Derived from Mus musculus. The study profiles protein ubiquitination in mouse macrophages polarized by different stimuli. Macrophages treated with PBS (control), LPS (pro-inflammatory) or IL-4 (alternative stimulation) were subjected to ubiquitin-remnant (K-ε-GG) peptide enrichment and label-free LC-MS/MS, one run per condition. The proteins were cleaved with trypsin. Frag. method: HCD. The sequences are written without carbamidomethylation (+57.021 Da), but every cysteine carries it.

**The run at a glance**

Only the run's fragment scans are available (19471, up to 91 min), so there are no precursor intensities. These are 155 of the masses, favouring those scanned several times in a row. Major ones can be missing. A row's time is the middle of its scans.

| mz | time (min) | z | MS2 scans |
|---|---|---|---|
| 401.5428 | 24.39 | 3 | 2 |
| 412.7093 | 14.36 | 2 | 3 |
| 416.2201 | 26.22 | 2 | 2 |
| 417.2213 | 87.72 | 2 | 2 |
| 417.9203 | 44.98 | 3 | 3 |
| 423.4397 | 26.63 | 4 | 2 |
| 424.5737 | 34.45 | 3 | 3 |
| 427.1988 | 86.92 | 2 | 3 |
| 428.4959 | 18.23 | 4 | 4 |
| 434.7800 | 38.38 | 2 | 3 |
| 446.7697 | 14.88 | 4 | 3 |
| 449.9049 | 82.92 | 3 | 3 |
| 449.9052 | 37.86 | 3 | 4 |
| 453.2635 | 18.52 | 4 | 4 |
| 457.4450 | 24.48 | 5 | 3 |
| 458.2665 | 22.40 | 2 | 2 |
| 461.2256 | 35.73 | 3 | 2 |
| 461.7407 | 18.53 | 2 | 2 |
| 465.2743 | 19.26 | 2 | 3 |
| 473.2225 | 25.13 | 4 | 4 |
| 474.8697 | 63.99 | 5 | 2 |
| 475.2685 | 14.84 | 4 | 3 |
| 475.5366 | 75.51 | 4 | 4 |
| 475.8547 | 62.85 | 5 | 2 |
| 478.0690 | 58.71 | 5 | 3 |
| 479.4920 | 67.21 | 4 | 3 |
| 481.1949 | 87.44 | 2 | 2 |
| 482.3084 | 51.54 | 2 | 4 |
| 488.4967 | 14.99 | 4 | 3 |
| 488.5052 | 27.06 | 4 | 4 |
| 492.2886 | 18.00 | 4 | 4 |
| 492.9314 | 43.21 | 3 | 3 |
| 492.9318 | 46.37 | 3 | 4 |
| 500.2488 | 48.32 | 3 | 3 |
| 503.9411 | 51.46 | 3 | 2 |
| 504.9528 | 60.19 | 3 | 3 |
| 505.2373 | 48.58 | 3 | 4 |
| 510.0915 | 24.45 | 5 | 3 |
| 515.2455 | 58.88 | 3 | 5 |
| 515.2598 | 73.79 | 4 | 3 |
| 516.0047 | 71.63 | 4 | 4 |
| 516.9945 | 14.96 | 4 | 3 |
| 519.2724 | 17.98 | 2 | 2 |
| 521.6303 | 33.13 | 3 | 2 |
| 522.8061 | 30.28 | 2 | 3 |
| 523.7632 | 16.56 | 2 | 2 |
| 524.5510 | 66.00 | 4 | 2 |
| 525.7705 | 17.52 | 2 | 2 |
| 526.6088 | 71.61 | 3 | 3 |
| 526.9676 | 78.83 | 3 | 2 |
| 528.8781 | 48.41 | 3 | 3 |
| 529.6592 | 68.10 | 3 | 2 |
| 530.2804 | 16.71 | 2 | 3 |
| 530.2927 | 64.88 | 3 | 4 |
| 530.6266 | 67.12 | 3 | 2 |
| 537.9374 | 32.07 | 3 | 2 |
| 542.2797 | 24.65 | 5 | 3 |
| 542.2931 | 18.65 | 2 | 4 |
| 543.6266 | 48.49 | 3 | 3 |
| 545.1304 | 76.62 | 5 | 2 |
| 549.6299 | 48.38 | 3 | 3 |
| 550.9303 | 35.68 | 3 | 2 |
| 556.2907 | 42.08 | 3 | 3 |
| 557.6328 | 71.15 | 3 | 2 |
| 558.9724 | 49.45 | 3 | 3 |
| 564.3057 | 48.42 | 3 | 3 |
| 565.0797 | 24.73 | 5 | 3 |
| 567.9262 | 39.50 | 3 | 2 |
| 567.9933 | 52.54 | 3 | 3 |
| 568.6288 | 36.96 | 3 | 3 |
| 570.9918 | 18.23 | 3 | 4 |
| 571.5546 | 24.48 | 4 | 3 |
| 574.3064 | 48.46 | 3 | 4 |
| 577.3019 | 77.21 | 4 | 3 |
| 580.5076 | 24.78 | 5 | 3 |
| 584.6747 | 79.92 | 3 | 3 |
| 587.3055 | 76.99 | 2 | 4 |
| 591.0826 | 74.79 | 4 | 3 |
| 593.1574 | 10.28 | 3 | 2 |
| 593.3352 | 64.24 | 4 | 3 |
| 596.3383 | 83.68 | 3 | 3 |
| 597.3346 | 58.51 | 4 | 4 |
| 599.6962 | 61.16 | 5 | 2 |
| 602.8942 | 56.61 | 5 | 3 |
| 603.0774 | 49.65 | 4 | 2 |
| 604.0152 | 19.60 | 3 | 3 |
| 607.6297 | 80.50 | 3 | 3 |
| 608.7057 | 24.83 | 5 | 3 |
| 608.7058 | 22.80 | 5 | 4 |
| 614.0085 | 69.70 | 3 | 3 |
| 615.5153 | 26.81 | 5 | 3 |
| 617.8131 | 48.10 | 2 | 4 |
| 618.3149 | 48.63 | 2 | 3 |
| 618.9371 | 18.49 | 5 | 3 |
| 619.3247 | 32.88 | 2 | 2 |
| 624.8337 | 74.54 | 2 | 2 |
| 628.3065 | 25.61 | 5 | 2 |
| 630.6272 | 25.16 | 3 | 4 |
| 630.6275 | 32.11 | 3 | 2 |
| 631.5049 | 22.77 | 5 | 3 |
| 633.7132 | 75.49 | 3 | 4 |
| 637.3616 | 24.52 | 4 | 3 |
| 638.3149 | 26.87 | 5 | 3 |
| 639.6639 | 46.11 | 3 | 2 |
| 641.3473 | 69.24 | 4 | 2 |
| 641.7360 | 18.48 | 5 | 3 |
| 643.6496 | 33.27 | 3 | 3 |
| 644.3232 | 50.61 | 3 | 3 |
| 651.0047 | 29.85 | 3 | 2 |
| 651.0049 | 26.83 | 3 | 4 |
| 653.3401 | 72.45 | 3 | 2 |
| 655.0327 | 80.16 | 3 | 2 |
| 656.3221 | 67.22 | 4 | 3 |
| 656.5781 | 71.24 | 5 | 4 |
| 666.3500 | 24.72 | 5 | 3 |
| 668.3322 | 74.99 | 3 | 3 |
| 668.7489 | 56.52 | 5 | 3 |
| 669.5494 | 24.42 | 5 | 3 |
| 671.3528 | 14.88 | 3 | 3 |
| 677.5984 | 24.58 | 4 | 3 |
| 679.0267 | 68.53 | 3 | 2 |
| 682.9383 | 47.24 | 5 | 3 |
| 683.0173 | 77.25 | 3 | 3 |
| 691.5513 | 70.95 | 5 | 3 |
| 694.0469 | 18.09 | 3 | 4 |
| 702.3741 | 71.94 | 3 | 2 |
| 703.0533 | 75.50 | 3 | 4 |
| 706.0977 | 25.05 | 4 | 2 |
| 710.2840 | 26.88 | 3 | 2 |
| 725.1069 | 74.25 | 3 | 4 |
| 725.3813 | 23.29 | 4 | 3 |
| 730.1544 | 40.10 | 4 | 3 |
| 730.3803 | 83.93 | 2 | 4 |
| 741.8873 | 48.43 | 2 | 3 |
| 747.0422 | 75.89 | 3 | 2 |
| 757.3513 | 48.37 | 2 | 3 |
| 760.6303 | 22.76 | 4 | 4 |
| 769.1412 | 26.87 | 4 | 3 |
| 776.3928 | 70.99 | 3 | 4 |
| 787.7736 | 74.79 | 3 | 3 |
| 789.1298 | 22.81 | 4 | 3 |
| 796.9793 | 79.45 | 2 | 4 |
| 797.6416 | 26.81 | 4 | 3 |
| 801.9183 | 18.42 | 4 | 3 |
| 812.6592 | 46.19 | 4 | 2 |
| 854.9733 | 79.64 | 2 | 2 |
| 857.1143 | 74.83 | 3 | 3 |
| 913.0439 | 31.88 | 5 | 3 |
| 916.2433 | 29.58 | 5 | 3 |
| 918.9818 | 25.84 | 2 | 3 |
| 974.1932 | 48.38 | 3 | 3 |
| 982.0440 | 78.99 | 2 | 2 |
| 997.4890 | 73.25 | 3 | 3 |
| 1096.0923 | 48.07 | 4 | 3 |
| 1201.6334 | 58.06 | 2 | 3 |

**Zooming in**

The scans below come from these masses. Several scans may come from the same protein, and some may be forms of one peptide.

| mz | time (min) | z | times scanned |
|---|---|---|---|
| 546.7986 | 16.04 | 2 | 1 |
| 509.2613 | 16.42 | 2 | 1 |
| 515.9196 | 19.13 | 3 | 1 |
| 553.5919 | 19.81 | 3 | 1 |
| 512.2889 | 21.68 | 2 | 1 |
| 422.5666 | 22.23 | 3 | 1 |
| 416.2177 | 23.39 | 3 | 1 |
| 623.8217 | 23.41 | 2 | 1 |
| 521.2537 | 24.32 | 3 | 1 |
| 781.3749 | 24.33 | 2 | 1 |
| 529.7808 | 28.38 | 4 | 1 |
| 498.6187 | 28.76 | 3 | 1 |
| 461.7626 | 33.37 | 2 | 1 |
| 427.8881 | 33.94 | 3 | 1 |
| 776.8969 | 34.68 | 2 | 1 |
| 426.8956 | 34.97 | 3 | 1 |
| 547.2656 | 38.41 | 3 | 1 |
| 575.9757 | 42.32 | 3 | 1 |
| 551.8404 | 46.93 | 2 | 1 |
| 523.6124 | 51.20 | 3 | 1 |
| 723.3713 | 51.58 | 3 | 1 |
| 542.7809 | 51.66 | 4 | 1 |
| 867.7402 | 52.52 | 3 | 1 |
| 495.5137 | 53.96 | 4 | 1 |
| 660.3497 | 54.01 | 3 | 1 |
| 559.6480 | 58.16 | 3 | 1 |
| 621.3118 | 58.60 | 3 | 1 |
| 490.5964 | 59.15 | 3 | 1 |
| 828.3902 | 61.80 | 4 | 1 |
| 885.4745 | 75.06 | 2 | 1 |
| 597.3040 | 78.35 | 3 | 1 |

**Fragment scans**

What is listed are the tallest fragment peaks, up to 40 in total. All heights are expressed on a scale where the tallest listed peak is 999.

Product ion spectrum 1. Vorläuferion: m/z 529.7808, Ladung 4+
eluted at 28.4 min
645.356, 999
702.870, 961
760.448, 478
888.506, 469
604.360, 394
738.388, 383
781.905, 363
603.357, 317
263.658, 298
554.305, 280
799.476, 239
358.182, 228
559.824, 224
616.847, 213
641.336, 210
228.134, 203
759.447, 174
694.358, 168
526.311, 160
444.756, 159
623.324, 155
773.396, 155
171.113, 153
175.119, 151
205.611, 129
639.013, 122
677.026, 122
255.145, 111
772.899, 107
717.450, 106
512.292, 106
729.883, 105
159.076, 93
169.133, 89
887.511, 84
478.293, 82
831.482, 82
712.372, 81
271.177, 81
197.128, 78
Shortlist:
#1 SNRPVSADGNYRPLAK[GG]TR [0.99]
Fragment annotation: [(159.08, "int SA"), (169.13, "int PV-CO"), (175.12, "y1"), (197.13, "int PV"), (358.18, "b3"), (478.29, "y7²⁺"), (526.31, "a5"), (554.31, "b5"), (559.82, "y8²⁺"), (616.85, "y9²⁺"), (623.32, "b6-H2O"), (639.01, "y16³⁺"), (641.34, "b6"), (645.36, "y10²⁺"), (677.03, "y17³⁺"), (694.36, "b7-H2O"), (702.87, "y11²⁺"), (712.37, "b7"), (738.39, "y12²⁺"), (772.90, "y13-H2O²⁺"), (773.40, "y13-NH3²⁺"), (781.91, "y13²⁺"), (799.48, "y6")]

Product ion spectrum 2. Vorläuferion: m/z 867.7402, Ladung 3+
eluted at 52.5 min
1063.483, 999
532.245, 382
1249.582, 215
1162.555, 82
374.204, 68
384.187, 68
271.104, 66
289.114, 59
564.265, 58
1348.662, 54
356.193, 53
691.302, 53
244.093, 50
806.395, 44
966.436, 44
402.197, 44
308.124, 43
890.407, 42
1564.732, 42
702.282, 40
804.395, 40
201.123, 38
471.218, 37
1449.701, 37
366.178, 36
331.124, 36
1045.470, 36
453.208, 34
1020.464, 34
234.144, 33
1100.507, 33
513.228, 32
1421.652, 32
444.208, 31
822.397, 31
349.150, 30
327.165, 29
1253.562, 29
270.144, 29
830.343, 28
Shortlist: unknown

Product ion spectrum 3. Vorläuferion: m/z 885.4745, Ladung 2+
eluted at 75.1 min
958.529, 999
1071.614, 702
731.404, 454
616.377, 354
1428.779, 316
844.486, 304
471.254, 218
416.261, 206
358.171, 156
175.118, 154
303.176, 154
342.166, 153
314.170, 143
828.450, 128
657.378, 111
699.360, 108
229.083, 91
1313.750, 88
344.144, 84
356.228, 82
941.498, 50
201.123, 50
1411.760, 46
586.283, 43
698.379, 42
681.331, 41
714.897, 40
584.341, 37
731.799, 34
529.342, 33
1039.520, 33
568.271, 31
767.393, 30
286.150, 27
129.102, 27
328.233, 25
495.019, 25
Shortlist:
#1 [Acetyl]-ADIDK[GG]LNIDSIIQR [0.99]
Fragment annotation: [(175.12, "y1"), (201.12, "int SI"), (229.08, "b2"), (286.15, "y2-NH3"), (303.18, "y2"), (314.17, "a3"), (328.23, "int K[GG]L-CO"), (342.17, "b3"), (344.14, "int DID"), (356.23, "int K[GG]L"), (358.17, "int DK[GG]"), (416.26, "y3"), (471.25, "y8-NH3²⁺"), (529.34, "y4"), (584.34, "int IDK[GG]L"), (586.28, "int DIDK[GG]"), (616.38, "y5"), (657.38, "y10²⁺"), (714.90, "y11²⁺"), (731.40, "y6"), (844.49, "y7"), (941.50, "y8-NH3"), (958.53, "y8"), (1071.61, "y9"), (1313.75, "y10"), (1411.76, "y11-NH3"), (1428.78, "y11")]

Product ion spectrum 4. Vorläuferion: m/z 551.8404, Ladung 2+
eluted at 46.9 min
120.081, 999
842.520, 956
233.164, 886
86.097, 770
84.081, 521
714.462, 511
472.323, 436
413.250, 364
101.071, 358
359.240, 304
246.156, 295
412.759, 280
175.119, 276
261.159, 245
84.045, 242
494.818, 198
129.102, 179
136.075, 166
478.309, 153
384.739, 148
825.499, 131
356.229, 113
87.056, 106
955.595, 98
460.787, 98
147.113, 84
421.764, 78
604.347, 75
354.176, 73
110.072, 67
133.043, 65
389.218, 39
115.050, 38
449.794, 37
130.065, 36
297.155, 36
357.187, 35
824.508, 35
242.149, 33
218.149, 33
Shortlist:
#1 FLQK[GG]ILAR [0.99]
Fragment annotation: [(84.05, "Imm-Q-NH3"), (86.10, "Imm-L/I"), (101.07, "Imm-Q"), (120.08, "Imm-F"), (175.12, "y1"), (233.16, "a2"), (242.15, "int LQ"), (246.16, "y2"), (261.16, "b2"), (356.23, "int K[GG]I"), (359.24, "y3"), (389.22, "b3"), (413.25, "y6-NH3²⁺"), (421.76, "y6²⁺"), (472.32, "y4"), (478.31, "y7²⁺"), (714.46, "y5"), (825.50, "y6-NH3"), (842.52, "y6")]

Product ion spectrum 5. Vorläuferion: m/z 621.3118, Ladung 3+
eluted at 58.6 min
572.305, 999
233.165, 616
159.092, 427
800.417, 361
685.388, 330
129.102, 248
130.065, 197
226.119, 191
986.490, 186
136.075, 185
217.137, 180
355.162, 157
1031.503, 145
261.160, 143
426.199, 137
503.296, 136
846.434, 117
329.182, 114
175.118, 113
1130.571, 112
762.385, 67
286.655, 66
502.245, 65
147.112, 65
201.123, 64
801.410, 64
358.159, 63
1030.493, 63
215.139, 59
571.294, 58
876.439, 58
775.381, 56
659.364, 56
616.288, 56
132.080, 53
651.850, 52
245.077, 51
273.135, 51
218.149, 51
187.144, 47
Shortlist:
#1 FLK[GG]CVNWDLPQEAK [0.99]
Fragment annotation: [(129.10, "y1-H2O"), (147.11, "y1"), (159.09, "Imm-W"), (201.12, "y2-NH3"), (218.15, "y2"), (226.12, "int PQ"), (233.17, "a2"), (261.16, "b2"), (286.66, "y5²⁺"), (329.18, "y3-H2O"), (355.16, "int PQE"), (426.20, "int PQEA"), (502.25, "int K[GG]CV"), (503.30, "b3"), (572.31, "y5"), (616.29, "int K[GG]CVN"), (685.39, "y6"), (800.42, "y7"), (876.44, "b6"), (986.49, "y8")]

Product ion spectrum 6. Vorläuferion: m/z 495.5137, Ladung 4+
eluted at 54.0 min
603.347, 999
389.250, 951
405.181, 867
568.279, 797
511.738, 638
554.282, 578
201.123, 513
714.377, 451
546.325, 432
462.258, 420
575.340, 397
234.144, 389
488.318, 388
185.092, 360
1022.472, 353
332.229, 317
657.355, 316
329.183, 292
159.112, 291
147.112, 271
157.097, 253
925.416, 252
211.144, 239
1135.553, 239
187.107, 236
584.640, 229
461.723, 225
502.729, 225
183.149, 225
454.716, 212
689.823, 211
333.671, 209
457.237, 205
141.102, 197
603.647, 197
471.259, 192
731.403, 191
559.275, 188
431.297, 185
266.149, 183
Shortlist:
#1 IPSVSWHDVGGLQDVK[GG]K [0.98]
Fragment annotation: [(147.11, "y1"), (183.15, "a2"), (211.14, "b2"), (389.25, "y2"), (457.24, "int DVK[GG]"), (461.72, "b8²⁺"), (471.26, "y8-NH3²⁺"), (488.32, "y3"), (559.28, "b11-H2O²⁺"), (568.28, "b11²⁺"), (603.35, "y4"), (714.38, "y5-NH3"), (731.40, "y5"), (1135.55, "b11")]

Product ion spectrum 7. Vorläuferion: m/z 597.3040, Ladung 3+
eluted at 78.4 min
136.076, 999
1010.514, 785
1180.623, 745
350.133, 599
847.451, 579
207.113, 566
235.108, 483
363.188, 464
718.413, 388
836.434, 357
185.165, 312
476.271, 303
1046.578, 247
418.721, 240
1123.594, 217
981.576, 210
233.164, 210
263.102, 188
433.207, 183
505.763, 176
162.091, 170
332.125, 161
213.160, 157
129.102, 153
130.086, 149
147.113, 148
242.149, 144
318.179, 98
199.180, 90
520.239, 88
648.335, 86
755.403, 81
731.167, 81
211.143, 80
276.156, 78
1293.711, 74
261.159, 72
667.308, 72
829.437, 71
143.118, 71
Shortlist:
#1 FSDFLGLYEK[GG]LSEK [0.99]
Fragment annotation: [(129.10, "y1-H2O"), (130.09, "y1-NH3"), (136.08, "Imm-Y"), (147.11, "y1"), (207.11, "a2"), (233.16, "int FL-CO"), (235.11, "b2"), (261.16, "int FL"), (263.10, "int DF"), (276.16, "y2"), (318.18, "int FLG"), (332.13, "b3-H2O"), (350.13, "b3"), (363.19, "y3"), (433.21, "int DFLG"), (476.27, "y4"), (505.76, "y7²⁺"), (648.34, "int LYEK[GG]"), (667.31, "b6"), (718.41, "y5"), (829.44, "y6-H2O"), (847.45, "y6"), (1010.51, "y7"), (1123.59, "y8"), (1180.62, "y9"), (1293.71, "y10")]

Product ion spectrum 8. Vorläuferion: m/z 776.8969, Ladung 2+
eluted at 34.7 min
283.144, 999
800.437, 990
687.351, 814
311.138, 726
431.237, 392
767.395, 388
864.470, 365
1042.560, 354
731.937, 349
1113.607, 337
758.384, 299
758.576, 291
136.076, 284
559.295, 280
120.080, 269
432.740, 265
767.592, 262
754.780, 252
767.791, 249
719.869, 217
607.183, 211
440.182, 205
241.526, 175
Shortlist:
#1 FYEAK[GG]LQQQQR [0.99]
Fragment annotation: [(120.08, "Imm-F"), (136.08, "Imm-Y"), (283.14, "a2"), (311.14, "b2"), (431.24, "y3"), (440.18, "b3"), (559.30, "y4"), (687.35, "y5"), (800.44, "y6"), (1042.56, "y7"), (1113.61, "y8")]

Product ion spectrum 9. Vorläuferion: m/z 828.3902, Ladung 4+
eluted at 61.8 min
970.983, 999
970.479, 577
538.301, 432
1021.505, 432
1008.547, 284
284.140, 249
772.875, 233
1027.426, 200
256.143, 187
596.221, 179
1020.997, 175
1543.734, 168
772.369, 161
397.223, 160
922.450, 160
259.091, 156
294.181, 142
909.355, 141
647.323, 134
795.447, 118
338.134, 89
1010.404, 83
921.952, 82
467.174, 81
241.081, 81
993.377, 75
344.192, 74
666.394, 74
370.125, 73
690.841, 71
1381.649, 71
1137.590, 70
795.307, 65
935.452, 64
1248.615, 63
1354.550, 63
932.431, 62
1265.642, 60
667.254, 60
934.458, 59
Shortlist:
#1 QPEEEAENTK[GG]TPWLYDQEGGVEKPFFK [0.90]
Fragment annotation: [(241.08, "int EE-H2O"), (256.14, "int PW-CO"), (259.09, "int EE"), (284.14, "int PW"), (294.18, "y2"), (338.13, "b3-NH3"), (344.19, "int TK[GG]"), (397.22, "int PWL"), (467.17, "b4-NH3"), (538.30, "y4"), (596.22, "b5-NH3"), (647.32, "y16³⁺"), (666.39, "y5"), (667.25, "b6-NH3"), (690.84, "y12²⁺"), (772.37, "y13²⁺"), (772.88, "y13²⁺ isotope"), (795.31, "b7-H2O"), (909.36, "b8-H2O"), (921.95, "y15²⁺"), (922.45, "y15²⁺ isotope"), (970.48, "y16²⁺"), (970.98, "y16²⁺ isotope"), (1008.55, "y9"), (1010.40, "b9-H2O"), (1021.00, "y17²⁺"), (1137.59, "y10"), (1248.62, "y11-NH3"), (1265.64, "y11"), (1543.73, "y13")]

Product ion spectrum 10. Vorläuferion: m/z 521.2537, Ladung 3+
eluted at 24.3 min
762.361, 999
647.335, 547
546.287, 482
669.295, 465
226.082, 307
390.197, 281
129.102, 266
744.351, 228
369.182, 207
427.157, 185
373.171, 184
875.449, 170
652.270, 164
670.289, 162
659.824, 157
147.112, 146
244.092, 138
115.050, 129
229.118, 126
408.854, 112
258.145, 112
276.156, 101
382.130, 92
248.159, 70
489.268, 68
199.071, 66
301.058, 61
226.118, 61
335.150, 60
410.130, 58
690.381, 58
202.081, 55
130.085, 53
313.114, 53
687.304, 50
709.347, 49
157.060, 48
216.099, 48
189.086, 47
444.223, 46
Shortlist:
#1 ENSNK[GG]IDTGVNEK [0.99]
Fragment annotation: [(129.10, "y1-H2O"), (130.09, "y1-NH3"), (147.11, "y1"), (202.08, "int NS"), (216.10, "a2"), (226.08, "b2-H2O"), (229.12, "int ID"), (244.09, "b2"), (258.15, "y2-H2O"), (276.16, "y2"), (313.11, "b3-H2O"), (335.15, "b5-H2O²⁺"), (373.17, "y3-NH3"), (390.20, "y3"), (427.16, "b4-H2O"), (489.27, "y4"), (546.29, "y5"), (647.34, "y6"), (669.30, "b5-H2O"), (687.30, "b5"), (744.35, "y7-H2O"), (762.36, "y7"), (875.45, "y8")]

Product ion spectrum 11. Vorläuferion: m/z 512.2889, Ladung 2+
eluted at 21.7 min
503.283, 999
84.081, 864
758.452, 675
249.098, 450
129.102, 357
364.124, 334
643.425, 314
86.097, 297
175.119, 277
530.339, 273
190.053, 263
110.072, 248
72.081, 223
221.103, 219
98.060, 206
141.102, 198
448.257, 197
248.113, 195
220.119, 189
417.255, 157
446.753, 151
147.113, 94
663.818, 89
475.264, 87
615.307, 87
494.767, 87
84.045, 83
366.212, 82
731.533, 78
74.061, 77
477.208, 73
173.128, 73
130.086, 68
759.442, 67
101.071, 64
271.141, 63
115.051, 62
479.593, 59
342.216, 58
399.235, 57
Shortlist:
#1 QHDLLK[GG]R [0.98]
Fragment annotation: [(84.05, "Imm-Q-NH3"), (86.10, "Imm-L/I"), (101.07, "a1"), (110.07, "Imm-H"), (175.12, "y1"), (248.11, "b2-H2O"), (249.10, "b2-NH3"), (364.12, "b3-NH3"), (417.26, "y2"), (448.26, "y6²⁺"), (477.21, "b4-NH3"), (503.28, "precursor-H2O²⁺"), (530.34, "y3"), (643.43, "y4"), (758.45, "y5")]

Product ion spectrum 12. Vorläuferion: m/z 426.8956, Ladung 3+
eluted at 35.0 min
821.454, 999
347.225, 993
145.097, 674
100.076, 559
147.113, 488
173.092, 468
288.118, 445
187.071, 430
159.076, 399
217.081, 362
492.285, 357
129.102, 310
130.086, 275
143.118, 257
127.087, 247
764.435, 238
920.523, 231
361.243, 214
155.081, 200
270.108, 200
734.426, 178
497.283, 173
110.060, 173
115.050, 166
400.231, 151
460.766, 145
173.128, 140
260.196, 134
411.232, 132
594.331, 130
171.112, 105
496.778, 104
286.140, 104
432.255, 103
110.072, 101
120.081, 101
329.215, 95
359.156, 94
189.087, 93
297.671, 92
Shortlist:
#1 ATDAVSK[GG]MTIK [0.99]
Fragment annotation: [(129.10, "y1-H2O"), (130.09, "y1-NH3"), (143.12, "int AV-CO"), (145.10, "a2"), (147.11, "y1"), (155.08, "b2-H2O"), (159.08, "int DA-CO"), (171.11, "int AV"), (173.09, "b2"), (187.07, "int DA"), (189.09, "int TD-CO"), (217.08, "int TD"), (260.20, "y2"), (270.11, "b3-H2O"), (286.14, "int DAV"), (288.12, "b3"), (359.16, "b4"), (361.24, "y3"), (411.23, "y6²⁺"), (460.77, "y7²⁺"), (492.29, "y4"), (734.43, "y5"), (821.45, "y6"), (920.52, "y7")]

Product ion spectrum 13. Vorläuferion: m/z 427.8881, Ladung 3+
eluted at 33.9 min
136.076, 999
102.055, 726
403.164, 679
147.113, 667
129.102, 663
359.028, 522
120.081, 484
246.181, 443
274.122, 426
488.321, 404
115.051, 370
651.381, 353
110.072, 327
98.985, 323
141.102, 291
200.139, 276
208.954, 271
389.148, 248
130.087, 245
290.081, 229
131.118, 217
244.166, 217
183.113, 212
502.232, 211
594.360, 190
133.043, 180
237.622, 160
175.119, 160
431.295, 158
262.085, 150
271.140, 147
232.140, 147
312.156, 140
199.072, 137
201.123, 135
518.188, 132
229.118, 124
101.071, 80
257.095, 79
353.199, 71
Shortlist:
#1 ICEVEYK[GG]VK [0.99]
Fragment annotation: [(102.06, "Imm-E"), (129.10, "y1-H2O"), (130.09, "y1-NH3"), (133.04, "Imm-C(cam)"), (136.08, "Imm-Y"), (147.11, "y1"), (246.18, "y2"), (274.12, "b2"), (389.15, "int CEV"), (403.16, "b3"), (488.32, "y3"), (502.23, "b4"), (518.19, "int CEVE"), (651.38, "y4")]

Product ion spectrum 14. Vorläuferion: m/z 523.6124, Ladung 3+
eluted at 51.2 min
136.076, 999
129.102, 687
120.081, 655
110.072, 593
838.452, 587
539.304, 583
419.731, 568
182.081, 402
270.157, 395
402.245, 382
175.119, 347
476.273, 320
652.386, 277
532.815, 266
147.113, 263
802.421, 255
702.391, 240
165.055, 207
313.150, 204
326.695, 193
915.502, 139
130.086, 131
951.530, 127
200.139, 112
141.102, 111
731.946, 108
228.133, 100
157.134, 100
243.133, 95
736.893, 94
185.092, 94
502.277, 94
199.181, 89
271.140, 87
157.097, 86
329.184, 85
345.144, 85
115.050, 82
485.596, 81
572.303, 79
Shortlist:
#1 M[Oxidation]DK[GG]LLGELHNLR [0.99]
Fragment annotation: [(110.07, "Imm-H"), (175.12, "y1"), (200.14, "int NL-CO"), (228.13, "int NL"), (243.13, "int EL"), (270.16, "y4²⁺"), (326.70, "y5²⁺"), (402.25, "y3"), (419.73, "y7²⁺"), (476.27, "y8²⁺"), (502.28, "precursor-CH4SO³⁺"), (532.82, "y9²⁺"), (539.30, "y4"), (652.39, "y5"), (702.39, "y11-H2O²⁺"), (838.45, "y7"), (951.53, "y8")]

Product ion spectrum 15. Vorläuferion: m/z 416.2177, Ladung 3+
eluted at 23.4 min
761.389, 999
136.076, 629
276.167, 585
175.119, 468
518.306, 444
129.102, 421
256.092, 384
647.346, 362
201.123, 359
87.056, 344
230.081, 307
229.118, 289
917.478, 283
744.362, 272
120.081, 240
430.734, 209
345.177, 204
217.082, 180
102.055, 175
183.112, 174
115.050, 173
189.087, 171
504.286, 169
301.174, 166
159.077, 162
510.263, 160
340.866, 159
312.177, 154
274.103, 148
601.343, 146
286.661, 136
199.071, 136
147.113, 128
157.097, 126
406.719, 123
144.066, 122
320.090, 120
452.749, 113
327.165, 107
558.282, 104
Shortlist:
#1 IDTGVNEK[GG]TR [0.99]
Fragment annotation: [(87.06, "Imm-N"), (102.06, "Imm-E"), (129.10, "int GV-CO"), (157.10, "int GV"), (159.08, "int TG"), (175.12, "y1"), (189.09, "int DT-CO"), (199.07, "int DT-H2O"), (201.12, "a2"), (217.08, "int DT"), (229.12, "b2"), (256.09, "int DTG-H2O"), (274.10, "int DTG"), (276.17, "y2"), (430.73, "y6²⁺"), (518.31, "y3"), (647.35, "y4"), (744.36, "y5-NH3"), (761.39, "y5"), (917.48, "y7")]

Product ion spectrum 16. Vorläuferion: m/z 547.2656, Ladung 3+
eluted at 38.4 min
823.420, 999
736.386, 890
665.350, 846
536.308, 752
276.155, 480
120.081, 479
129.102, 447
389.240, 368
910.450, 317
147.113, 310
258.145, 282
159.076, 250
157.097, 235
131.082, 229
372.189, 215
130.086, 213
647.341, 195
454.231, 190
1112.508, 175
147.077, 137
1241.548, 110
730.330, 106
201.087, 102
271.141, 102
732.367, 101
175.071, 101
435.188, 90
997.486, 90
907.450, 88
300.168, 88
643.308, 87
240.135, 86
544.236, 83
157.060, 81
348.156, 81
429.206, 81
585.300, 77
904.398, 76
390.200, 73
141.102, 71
Shortlist:
#1 VGK[GG]EDSSSAEFLEK [0.99]
Fragment annotation: [(120.08, "Imm-F"), (129.10, "a2"), (130.09, "y1-NH3"), (131.08, "int SA-CO"), (147.08, "int SS-CO"), (147.11, "y1"), (157.06, "int SS-H2O"), (157.10, "b2"), (159.08, "int SA"), (175.07, "int SS"), (201.09, "int AE"), (258.15, "y2-H2O"), (276.16, "y2"), (300.17, "int GK[GG]"), (348.16, "int AEF"), (372.19, "int K[GG]E"), (389.24, "y3"), (390.20, "int EFL"), (429.21, "int GK[GG]E"), (435.19, "int SAEF"), (536.31, "y4"), (544.24, "b10-NH3²⁺"), (643.31, "b5"), (647.34, "y5-H2O"), (665.35, "y5"), (730.33, "b6"), (736.39, "y6"), (823.42, "y7"), (904.40, "b8"), (910.45, "y8"), (997.49, "y9"), (1112.51, "y10"), (1241.55, "y11")]

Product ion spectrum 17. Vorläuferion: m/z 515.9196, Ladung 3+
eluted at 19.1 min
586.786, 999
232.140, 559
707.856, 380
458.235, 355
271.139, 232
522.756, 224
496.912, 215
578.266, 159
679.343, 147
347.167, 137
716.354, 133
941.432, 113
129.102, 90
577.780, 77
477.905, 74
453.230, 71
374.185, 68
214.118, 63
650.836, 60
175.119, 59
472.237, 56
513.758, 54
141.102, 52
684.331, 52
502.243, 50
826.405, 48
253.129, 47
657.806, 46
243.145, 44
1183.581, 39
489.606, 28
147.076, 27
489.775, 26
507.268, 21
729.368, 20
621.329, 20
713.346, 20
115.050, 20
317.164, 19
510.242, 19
Shortlist:
#1 MK[GG]QEPVRTDDGR [0.99]
Fragment annotation: [(175.12, "y1"), (232.14, "y2"), (347.17, "y3"), (374.19, "b2"), (458.24, "y8²⁺"), (472.24, "y11³⁺"), (502.24, "b3"), (510.24, "precursor-NH3³⁺"), (522.76, "y9²⁺"), (577.78, "y10-H2O²⁺"), (586.79, "y10²⁺"), (657.81, "b10²⁺"), (684.33, "int PVRTDD"), (707.86, "y11²⁺")]

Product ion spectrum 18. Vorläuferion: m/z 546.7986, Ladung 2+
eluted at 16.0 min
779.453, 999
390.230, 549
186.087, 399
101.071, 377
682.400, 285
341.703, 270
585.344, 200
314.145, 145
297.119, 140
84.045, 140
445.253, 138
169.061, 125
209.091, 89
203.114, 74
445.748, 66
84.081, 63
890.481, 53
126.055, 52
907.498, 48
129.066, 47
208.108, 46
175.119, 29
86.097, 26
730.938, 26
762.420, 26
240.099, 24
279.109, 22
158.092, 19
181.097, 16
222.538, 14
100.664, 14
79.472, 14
Shortlist:
#1 GQQPPPAK[GG]R [0.99]
Fragment annotation: [(84.05, "Imm-Q-NH3"), (101.07, "Imm-Q"), (158.09, "a2"), (169.06, "b2-NH3"), (175.12, "y1"), (186.09, "b2"), (297.12, "b3-NH3"), (314.15, "b3"), (341.70, "y5²⁺"), (390.23, "y6²⁺"), (445.75, "y7-NH3²⁺"), (585.34, "y4"), (682.40, "y5"), (762.42, "y6-NH3"), (779.45, "y6"), (890.48, "y7-NH3")]

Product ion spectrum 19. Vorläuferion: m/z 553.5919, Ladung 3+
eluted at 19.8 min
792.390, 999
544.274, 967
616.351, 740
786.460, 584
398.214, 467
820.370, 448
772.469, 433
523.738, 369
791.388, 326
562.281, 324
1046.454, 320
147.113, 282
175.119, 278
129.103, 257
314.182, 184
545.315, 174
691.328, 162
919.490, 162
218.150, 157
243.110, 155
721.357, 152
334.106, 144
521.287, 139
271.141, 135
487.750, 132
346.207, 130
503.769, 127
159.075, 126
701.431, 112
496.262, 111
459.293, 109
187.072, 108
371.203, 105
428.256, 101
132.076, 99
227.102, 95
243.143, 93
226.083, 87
Shortlist:
#1 NQK[GG]QPEEEAENTK [0.99]
Fragment annotation: [(129.10, "y1-H2O"), (147.11, "y1"), (226.08, "b2-NH3"), (243.11, "b2"), (523.74, "y9²⁺"), (544.27, "y5-H2O"), (562.28, "y5"), (691.33, "y6"), (820.37, "y7"), (1046.45, "y9")]

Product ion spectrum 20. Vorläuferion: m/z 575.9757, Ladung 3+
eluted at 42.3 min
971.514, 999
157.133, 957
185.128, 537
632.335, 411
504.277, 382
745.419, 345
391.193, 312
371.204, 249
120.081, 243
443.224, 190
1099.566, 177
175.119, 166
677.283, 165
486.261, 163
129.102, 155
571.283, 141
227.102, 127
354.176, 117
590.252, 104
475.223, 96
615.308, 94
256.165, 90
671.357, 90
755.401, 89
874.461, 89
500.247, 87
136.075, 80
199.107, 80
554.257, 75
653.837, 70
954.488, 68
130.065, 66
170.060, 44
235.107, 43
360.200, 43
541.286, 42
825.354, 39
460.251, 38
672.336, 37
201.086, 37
Shortlist:
#1 ALAEK[GG]QPELQISER [0.99]
Fragment annotation: [(157.13, "a2"), (175.12, "y1"), (185.13, "b2"), (199.11, "int PE-CO"), (201.09, "int AE"), (227.10, "int PE"), (256.17, "b3"), (371.20, "int K[GG]Q"), (391.19, "y3"), (443.22, "int AEK[GG]"), (486.26, "y8²⁺"), (500.25, "int EK[GG]Q"), (504.28, "y4"), (541.29, "y9-H2O²⁺"), (571.28, "int AEK[GG]Q"), (615.31, "y5-NH3"), (632.34, "y5"), (671.36, "y10²⁺"), (745.42, "y6"), (755.40, "b6"), (874.46, "y7"), (954.49, "y8-NH3"), (971.51, "y8"), (1099.57, "y9")]

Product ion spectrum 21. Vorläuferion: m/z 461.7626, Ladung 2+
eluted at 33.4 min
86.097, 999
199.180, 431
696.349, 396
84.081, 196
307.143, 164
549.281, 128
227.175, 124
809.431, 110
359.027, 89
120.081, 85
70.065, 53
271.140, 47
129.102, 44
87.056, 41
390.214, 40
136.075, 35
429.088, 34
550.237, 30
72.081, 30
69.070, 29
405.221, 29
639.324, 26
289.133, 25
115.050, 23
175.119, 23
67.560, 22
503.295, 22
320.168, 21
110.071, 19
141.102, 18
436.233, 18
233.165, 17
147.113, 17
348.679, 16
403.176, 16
Shortlist:
#1 IIGGFKCK [0.98]
Fragment annotation: [(84.08, "Imm-K-NH3"), (86.10, "Imm-L/I"), (87.06, "int GG-CO"), (115.05, "int GG"), (120.08, "Imm-F"), (129.10, "y1-H2O"), (147.11, "y1"), (199.18, "a2"), (227.18, "b2"), (289.13, "y2-H2O"), (307.14, "y2"), (320.17, "y5²⁺"), (348.68, "y6²⁺"), (390.21, "int GGFK"), (405.22, "y7²⁺"), (639.32, "y5"), (696.35, "y6"), (809.43, "y7")]

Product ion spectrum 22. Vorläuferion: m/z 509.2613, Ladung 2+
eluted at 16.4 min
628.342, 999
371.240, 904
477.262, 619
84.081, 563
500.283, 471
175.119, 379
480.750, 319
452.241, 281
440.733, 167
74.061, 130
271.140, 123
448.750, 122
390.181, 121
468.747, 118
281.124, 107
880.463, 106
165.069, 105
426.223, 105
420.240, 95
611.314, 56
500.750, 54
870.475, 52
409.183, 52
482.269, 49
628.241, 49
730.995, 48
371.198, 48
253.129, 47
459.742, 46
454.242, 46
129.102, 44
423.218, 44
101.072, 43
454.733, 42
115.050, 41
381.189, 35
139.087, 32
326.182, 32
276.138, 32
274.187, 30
Shortlist:
#1 M[Oxidation]K[GG]QEPVR [0.99]
Fragment annotation: [(101.07, "Imm-Q"), (175.12, "y1"), (274.19, "y2"), (326.18, "b2-CH4SO"), (371.24, "y3"), (390.18, "b2"), (454.24, "b3-CH4SO"), (477.26, "precursor-CH4SO²⁺"), (482.27, "y4-H2O"), (500.28, "y4"), (500.75, "precursor-NH3²⁺"), (611.31, "y5-NH3"), (628.34, "y5"), (870.48, "y6")]

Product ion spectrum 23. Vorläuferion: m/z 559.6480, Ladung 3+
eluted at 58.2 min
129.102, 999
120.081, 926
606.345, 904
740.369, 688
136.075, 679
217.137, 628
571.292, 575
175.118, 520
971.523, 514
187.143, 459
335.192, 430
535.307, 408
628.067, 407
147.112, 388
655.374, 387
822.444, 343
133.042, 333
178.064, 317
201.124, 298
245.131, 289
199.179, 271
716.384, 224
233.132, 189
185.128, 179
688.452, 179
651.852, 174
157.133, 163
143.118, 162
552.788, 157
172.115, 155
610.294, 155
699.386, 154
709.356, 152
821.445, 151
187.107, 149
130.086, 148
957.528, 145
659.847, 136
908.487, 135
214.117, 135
Shortlist: none found

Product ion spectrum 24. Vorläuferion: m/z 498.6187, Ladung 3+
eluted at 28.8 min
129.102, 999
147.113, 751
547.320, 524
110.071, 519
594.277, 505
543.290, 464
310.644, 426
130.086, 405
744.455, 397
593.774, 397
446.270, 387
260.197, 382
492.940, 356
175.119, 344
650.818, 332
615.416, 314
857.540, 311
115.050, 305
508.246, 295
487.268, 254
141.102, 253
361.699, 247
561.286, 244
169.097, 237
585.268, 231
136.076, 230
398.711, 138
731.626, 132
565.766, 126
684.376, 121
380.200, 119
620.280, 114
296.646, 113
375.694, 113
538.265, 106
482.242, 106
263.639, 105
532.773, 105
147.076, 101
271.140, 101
Shortlist:
#1 KNHEQLEK[GG]IIK [0.99]
Fragment annotation: [(110.07, "Imm-H"), (129.10, "y1-H2O"), (130.09, "y1-NH3"), (147.11, "y1"), (260.20, "y2"), (310.64, "b5-NH3²⁺"), (375.69, "b6²⁺"), (380.20, "b3"), (492.94, "precursor-NH3³⁺"), (508.25, "int HEQL"), (561.29, "b8²⁺"), (615.42, "y4"), (620.28, "b5-NH3"), (744.46, "y5"), (857.54, "y6")]

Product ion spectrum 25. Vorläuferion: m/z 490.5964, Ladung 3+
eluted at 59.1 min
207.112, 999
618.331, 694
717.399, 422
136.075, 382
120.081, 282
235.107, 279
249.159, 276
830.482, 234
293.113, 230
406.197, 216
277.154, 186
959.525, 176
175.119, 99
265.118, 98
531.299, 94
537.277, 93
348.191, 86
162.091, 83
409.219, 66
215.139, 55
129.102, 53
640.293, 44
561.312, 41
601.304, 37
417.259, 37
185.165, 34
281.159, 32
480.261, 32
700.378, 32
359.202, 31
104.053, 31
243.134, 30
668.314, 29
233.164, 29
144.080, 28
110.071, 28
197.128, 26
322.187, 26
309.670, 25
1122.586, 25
Shortlist:
#1 SFLYEIVSNK[GG]R [0.99]
Fragment annotation: [(120.08, "Imm-F"), (136.08, "Imm-Y"), (175.12, "y1"), (207.11, "a2"), (215.14, "int EI-CO"), (235.11, "b2"), (243.13, "int EI"), (249.16, "int LY-CO"), (265.12, "int YE-CO"), (277.15, "int LY"), (293.11, "int YE"), (309.67, "y4²⁺"), (348.19, "b3"), (359.20, "y5²⁺"), (406.20, "int LYE"), (417.26, "y2"), (480.26, "y7²⁺"), (531.30, "y3"), (601.30, "y4-NH3"), (618.33, "y4"), (640.29, "b5"), (700.38, "y5-NH3"), (717.40, "y5"), (830.48, "y6"), (959.53, "y7"), (1122.59, "y8")]

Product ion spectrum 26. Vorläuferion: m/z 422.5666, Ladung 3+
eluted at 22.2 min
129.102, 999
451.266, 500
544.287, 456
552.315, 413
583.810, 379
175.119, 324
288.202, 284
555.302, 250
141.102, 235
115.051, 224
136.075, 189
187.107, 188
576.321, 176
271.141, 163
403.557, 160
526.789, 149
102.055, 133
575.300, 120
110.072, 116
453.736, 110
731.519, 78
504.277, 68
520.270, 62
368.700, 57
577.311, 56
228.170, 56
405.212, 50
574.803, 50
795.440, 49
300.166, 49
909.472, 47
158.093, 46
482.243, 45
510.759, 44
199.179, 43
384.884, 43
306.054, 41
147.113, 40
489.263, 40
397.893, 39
Shortlist:
#1 VKEDK[GG]TYIR [0.95]
Fragment annotation: [(102.06, "Imm-E"), (136.08, "Imm-Y"), (158.09, "y1-NH3"), (175.12, "y1"), (228.17, "b2"), (288.20, "y2"), (451.27, "y3"), (510.76, "y7-H2O²⁺"), (552.32, "y4"), (574.80, "y8-H2O²⁺"), (575.30, "y8-NH3²⁺"), (583.81, "y8²⁺"), (909.47, "y6")]

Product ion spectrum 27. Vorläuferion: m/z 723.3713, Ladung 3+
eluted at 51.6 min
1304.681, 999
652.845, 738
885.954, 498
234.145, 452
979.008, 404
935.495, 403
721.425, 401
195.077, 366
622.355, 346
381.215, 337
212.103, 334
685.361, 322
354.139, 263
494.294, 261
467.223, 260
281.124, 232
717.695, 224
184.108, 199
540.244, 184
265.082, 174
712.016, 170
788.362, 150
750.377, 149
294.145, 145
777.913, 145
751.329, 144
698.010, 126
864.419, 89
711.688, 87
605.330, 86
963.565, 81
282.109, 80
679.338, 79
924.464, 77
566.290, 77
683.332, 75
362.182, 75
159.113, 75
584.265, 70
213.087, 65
Shortlist:
#1 NPSVSEHLPDEK[GG]VQLFSK [0.99]
Fragment annotation: [(184.11, "a2"), (195.08, "b2-NH3"), (212.10, "b2"), (213.09, "int PD"), (234.15, "y2"), (281.12, "b3-H2O"), (282.11, "b3-NH3"), (354.14, "int SEH"), (381.22, "y3"), (467.22, "b5-H2O"), (494.29, "y4"), (584.27, "int PDEK[GG]"), (605.33, "y5-NH3"), (622.36, "y5"), (652.85, "y10²⁺"), (683.33, "int PDEK[GG]V"), (717.70, "precursor-NH3³⁺"), (721.43, "y6"), (751.33, "b7"), (777.91, "y12²⁺"), (864.42, "b8"), (885.95, "y14²⁺"), (935.50, "y15²⁺"), (963.57, "y7"), (979.01, "y16²⁺"), (1304.68, "y10")]

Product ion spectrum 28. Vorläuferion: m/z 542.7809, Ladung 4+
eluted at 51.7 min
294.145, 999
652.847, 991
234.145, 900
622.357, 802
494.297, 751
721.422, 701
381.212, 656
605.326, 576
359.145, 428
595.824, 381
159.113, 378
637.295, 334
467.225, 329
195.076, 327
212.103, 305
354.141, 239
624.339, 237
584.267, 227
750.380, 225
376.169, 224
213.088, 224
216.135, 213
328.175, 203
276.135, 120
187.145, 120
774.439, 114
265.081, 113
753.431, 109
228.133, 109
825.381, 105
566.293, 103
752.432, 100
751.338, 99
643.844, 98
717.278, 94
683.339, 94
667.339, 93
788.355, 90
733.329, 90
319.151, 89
Same neutral mass as scan 27, in a different charge state and at about the same time. The peaks in common include scan 27's b2, b7, y2, y3, y4, y5, y6 and y10²⁺.
Shortlist:
#1 NPSVSEHLPDEK[GG]VQLFSK [0.90]
Fragment annotation: [(195.08, "b2-NH3"), (212.10, "b2"), (213.09, "int PD"), (216.14, "y2-H2O"), (228.13, "int VQ"), (234.15, "y2"), (354.14, "int SEH"), (376.17, "b7²⁺"), (381.21, "y3"), (467.23, "b5-H2O"), (494.30, "y4"), (584.27, "int PDEK[GG]"), (605.33, "y5-NH3"), (622.36, "y5"), (637.30, "int PSVSEH"), (643.84, "y10-H2O²⁺"), (652.85, "y10²⁺"), (683.34, "int PDEK[GG]V"), (721.42, "y6"), (733.33, "b7-H2O"), (751.34, "b7")]

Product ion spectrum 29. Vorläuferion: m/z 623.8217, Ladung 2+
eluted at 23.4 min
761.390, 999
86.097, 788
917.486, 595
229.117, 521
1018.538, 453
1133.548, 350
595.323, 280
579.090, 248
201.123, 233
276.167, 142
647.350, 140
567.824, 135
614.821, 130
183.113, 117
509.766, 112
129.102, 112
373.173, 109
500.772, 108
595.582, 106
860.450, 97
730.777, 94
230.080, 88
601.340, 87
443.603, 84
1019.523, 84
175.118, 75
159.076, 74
The same neutral mass as scan 15, in a different charge state and at about the same time. Shared peaks include scan 15's b2, y1, y2, y4, y5 and y7.
Shortlist:
#1 IDTGVNEK[GG]TR [0.99]
Fragment annotation: [(86.10, "Imm-L/I"), (159.08, "int TG"), (175.12, "y1"), (201.12, "a2"), (229.12, "b2"), (276.17, "y2"), (373.17, "int DTGV"), (500.77, "y8-H2O²⁺"), (509.77, "y8²⁺"), (614.82, "precursor-H2O²⁺"), (647.35, "y4"), (761.39, "y5"), (860.45, "y6"), (917.49, "y7"), (1018.54, "y8"), (1133.55, "y9")]

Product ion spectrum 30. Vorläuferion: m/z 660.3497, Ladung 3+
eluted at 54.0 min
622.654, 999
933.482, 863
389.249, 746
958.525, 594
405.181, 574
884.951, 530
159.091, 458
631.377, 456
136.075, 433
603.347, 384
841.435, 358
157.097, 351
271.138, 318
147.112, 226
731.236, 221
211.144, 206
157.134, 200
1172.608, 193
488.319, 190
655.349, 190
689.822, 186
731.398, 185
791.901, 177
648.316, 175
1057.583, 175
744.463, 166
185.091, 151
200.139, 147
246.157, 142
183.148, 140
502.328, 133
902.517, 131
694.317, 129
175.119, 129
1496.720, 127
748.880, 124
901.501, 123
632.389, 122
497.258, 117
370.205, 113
The same neutral mass as scan 6, in a different charge state and at about the same time. The peaks in common include that scan's b2, y1, y2, y3, y4 and y5.
Shortlist:
#1 IPSVSWHDVGGLQDVK[GG]K [0.98]
Fragment annotation: [(147.11, "y1"), (157.10, "int VG"), (159.09, "Imm-W"), (183.15, "a2"), (185.09, "int PS"), (211.14, "b2"), (389.25, "y2"), (488.32, "y3"), (603.35, "y4"), (622.65, "y16³⁺"), (655.35, "y11²⁺"), (731.40, "y5"), (791.90, "y13²⁺"), (841.44, "y14²⁺"), (884.95, "y15²⁺"), (901.50, "y7"), (933.48, "y16²⁺"), (958.53, "y8"), (1057.58, "y9"), (1172.61, "y10")]

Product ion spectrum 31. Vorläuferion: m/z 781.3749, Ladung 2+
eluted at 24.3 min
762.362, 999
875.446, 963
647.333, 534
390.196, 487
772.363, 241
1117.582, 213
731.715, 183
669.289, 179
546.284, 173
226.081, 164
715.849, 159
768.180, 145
The same neutral mass as scan 10, at another charge and at about the same time. Shared peaks include that scan's y3, y5, y6, y7 and y8.
Shortlist:
#1 ENSNK[GG]IDTGVNEK [0.99]
Fragment annotation: [(226.08, "b2-H2O"), (390.20, "y3"), (546.28, "y5"), (647.33, "y6"), (669.29, "b5-H2O"), (762.36, "y7"), (772.36, "precursor-H2O²⁺"), (875.45, "y8"), (1117.58, "y9")]

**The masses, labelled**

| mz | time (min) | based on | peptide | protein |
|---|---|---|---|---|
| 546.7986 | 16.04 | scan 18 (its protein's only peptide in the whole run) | GQQPPPAK[GG]R | Zswim6 (rests on one peptide) |
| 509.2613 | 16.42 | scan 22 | M[Oxidation]K[GG]QEPVR | Rhob (or a close relative) |
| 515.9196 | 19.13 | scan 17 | MK[GG]QEPVRTDDGR | Rhob |
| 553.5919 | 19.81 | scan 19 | NQK[GG]QPEEEAENTK | Pcm1 |
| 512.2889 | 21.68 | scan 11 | QHDLLK[GG]R | Pcm1 |
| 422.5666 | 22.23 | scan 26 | VKEDK[GG]TYIR | Samhd1 |
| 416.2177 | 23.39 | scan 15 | IDTGVNEK[GG]TR | Pcm1 |
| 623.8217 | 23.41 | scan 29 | IDTGVNEK[GG]TR | Pcm1 |
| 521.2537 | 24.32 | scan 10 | ENSNK[GG]IDTGVNEK | Pcm1 |
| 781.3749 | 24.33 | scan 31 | ENSNK[GG]IDTGVNEK | Pcm1 |
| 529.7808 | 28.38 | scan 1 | SNRPVSADGNYRPLAK[GG]TR | Pcm1 |
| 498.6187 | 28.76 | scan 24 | KNHEQLEK[GG]IIK | Pcm1 |
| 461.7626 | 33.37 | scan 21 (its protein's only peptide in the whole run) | IIGGFKCK | Klk1b27 (rests on one peptide) |
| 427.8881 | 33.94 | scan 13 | ICEVEYK[GG]VK | Samhd1 |
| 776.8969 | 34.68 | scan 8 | FYEAK[GG]LQQQQR | Pcm1 |
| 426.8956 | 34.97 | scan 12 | ATDAVSK[GG]MTIK | Snx1 |
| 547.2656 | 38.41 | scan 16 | VGK[GG]EDSSSAEFLEK | Snx1 |
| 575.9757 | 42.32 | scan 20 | ALAEK[GG]QPELQISER | Samhd1 |
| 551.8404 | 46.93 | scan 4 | FLQK[GG]ILAR | Pcm1 |
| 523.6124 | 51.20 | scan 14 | M[Oxidation]DK[GG]LLGELHNLR | Pcm1 |
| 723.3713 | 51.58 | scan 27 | NPSVSEHLPDEK[GG]VQLFSK | Pcm1 |
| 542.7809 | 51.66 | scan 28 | NPSVSEHLPDEK[GG]VQLFSK | Pcm1 |
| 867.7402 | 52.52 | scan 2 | not assigned | - |
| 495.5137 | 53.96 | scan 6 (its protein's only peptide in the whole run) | IPSVSWHDVGGLQDVK[GG]K | Pex6 (rests on one peptide) |
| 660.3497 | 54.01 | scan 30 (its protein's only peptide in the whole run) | IPSVSWHDVGGLQDVK[GG]K | Pex6 (rests on one peptide) |
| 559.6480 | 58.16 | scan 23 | not assigned | - |
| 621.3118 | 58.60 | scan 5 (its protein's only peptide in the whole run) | FLK[GG]CVNWDLPQEAK | Pik3c3 (rests on one peptide) |
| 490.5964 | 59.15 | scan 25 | SFLYEIVSNK[GG]R | Samhd1 |
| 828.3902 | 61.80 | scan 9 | QPEEEAENTK[GG]TPWLYDQEGGVEKPFFK | Pcm1 |
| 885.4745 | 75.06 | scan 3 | [Acetyl]-ADIDK[GG]LNIDSIIQR | Ppp1cc |
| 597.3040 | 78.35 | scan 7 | FSDFLGLYEK[GG]LSEK | Snx1 |

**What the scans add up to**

- Scans 1, 4, 8, 9, 10, 11, 14, 15, 19, 24, 27, 28, 29 and 31: 11 peptides of Pericentriolar material 1 protein (Pcm1, Q9R0L6). These scans cover residues 256-263, 279-285, 382-399, 410-421, 715-729, 732-742, 952-969, 1193-1222 and 1347-1357 of its 2025 residues.
- Scans 7, 12 and 16: 3 peptides of Sorting nexin-1 (Snx1, Q9WV80). These scans cover residues 187-200, 224-237 and 291-301 of its 522 residues.
- Scans 13, 20, 25 and 26: 4 peptides of Deoxynucleoside triphosphate triphosphohydrolase SAMHD1 (Samhd1, Q60710). These scans cover residues 213-226, 327-337 and 372-387 of its 658 residues.
- Scans 17 and 22: 2 peptides of Rho-related GTP-binding protein RhoB (Rhob, P62746). These scans cover residues 134-145 of its 196 residues. 1 of the peptides could also come from a close relative.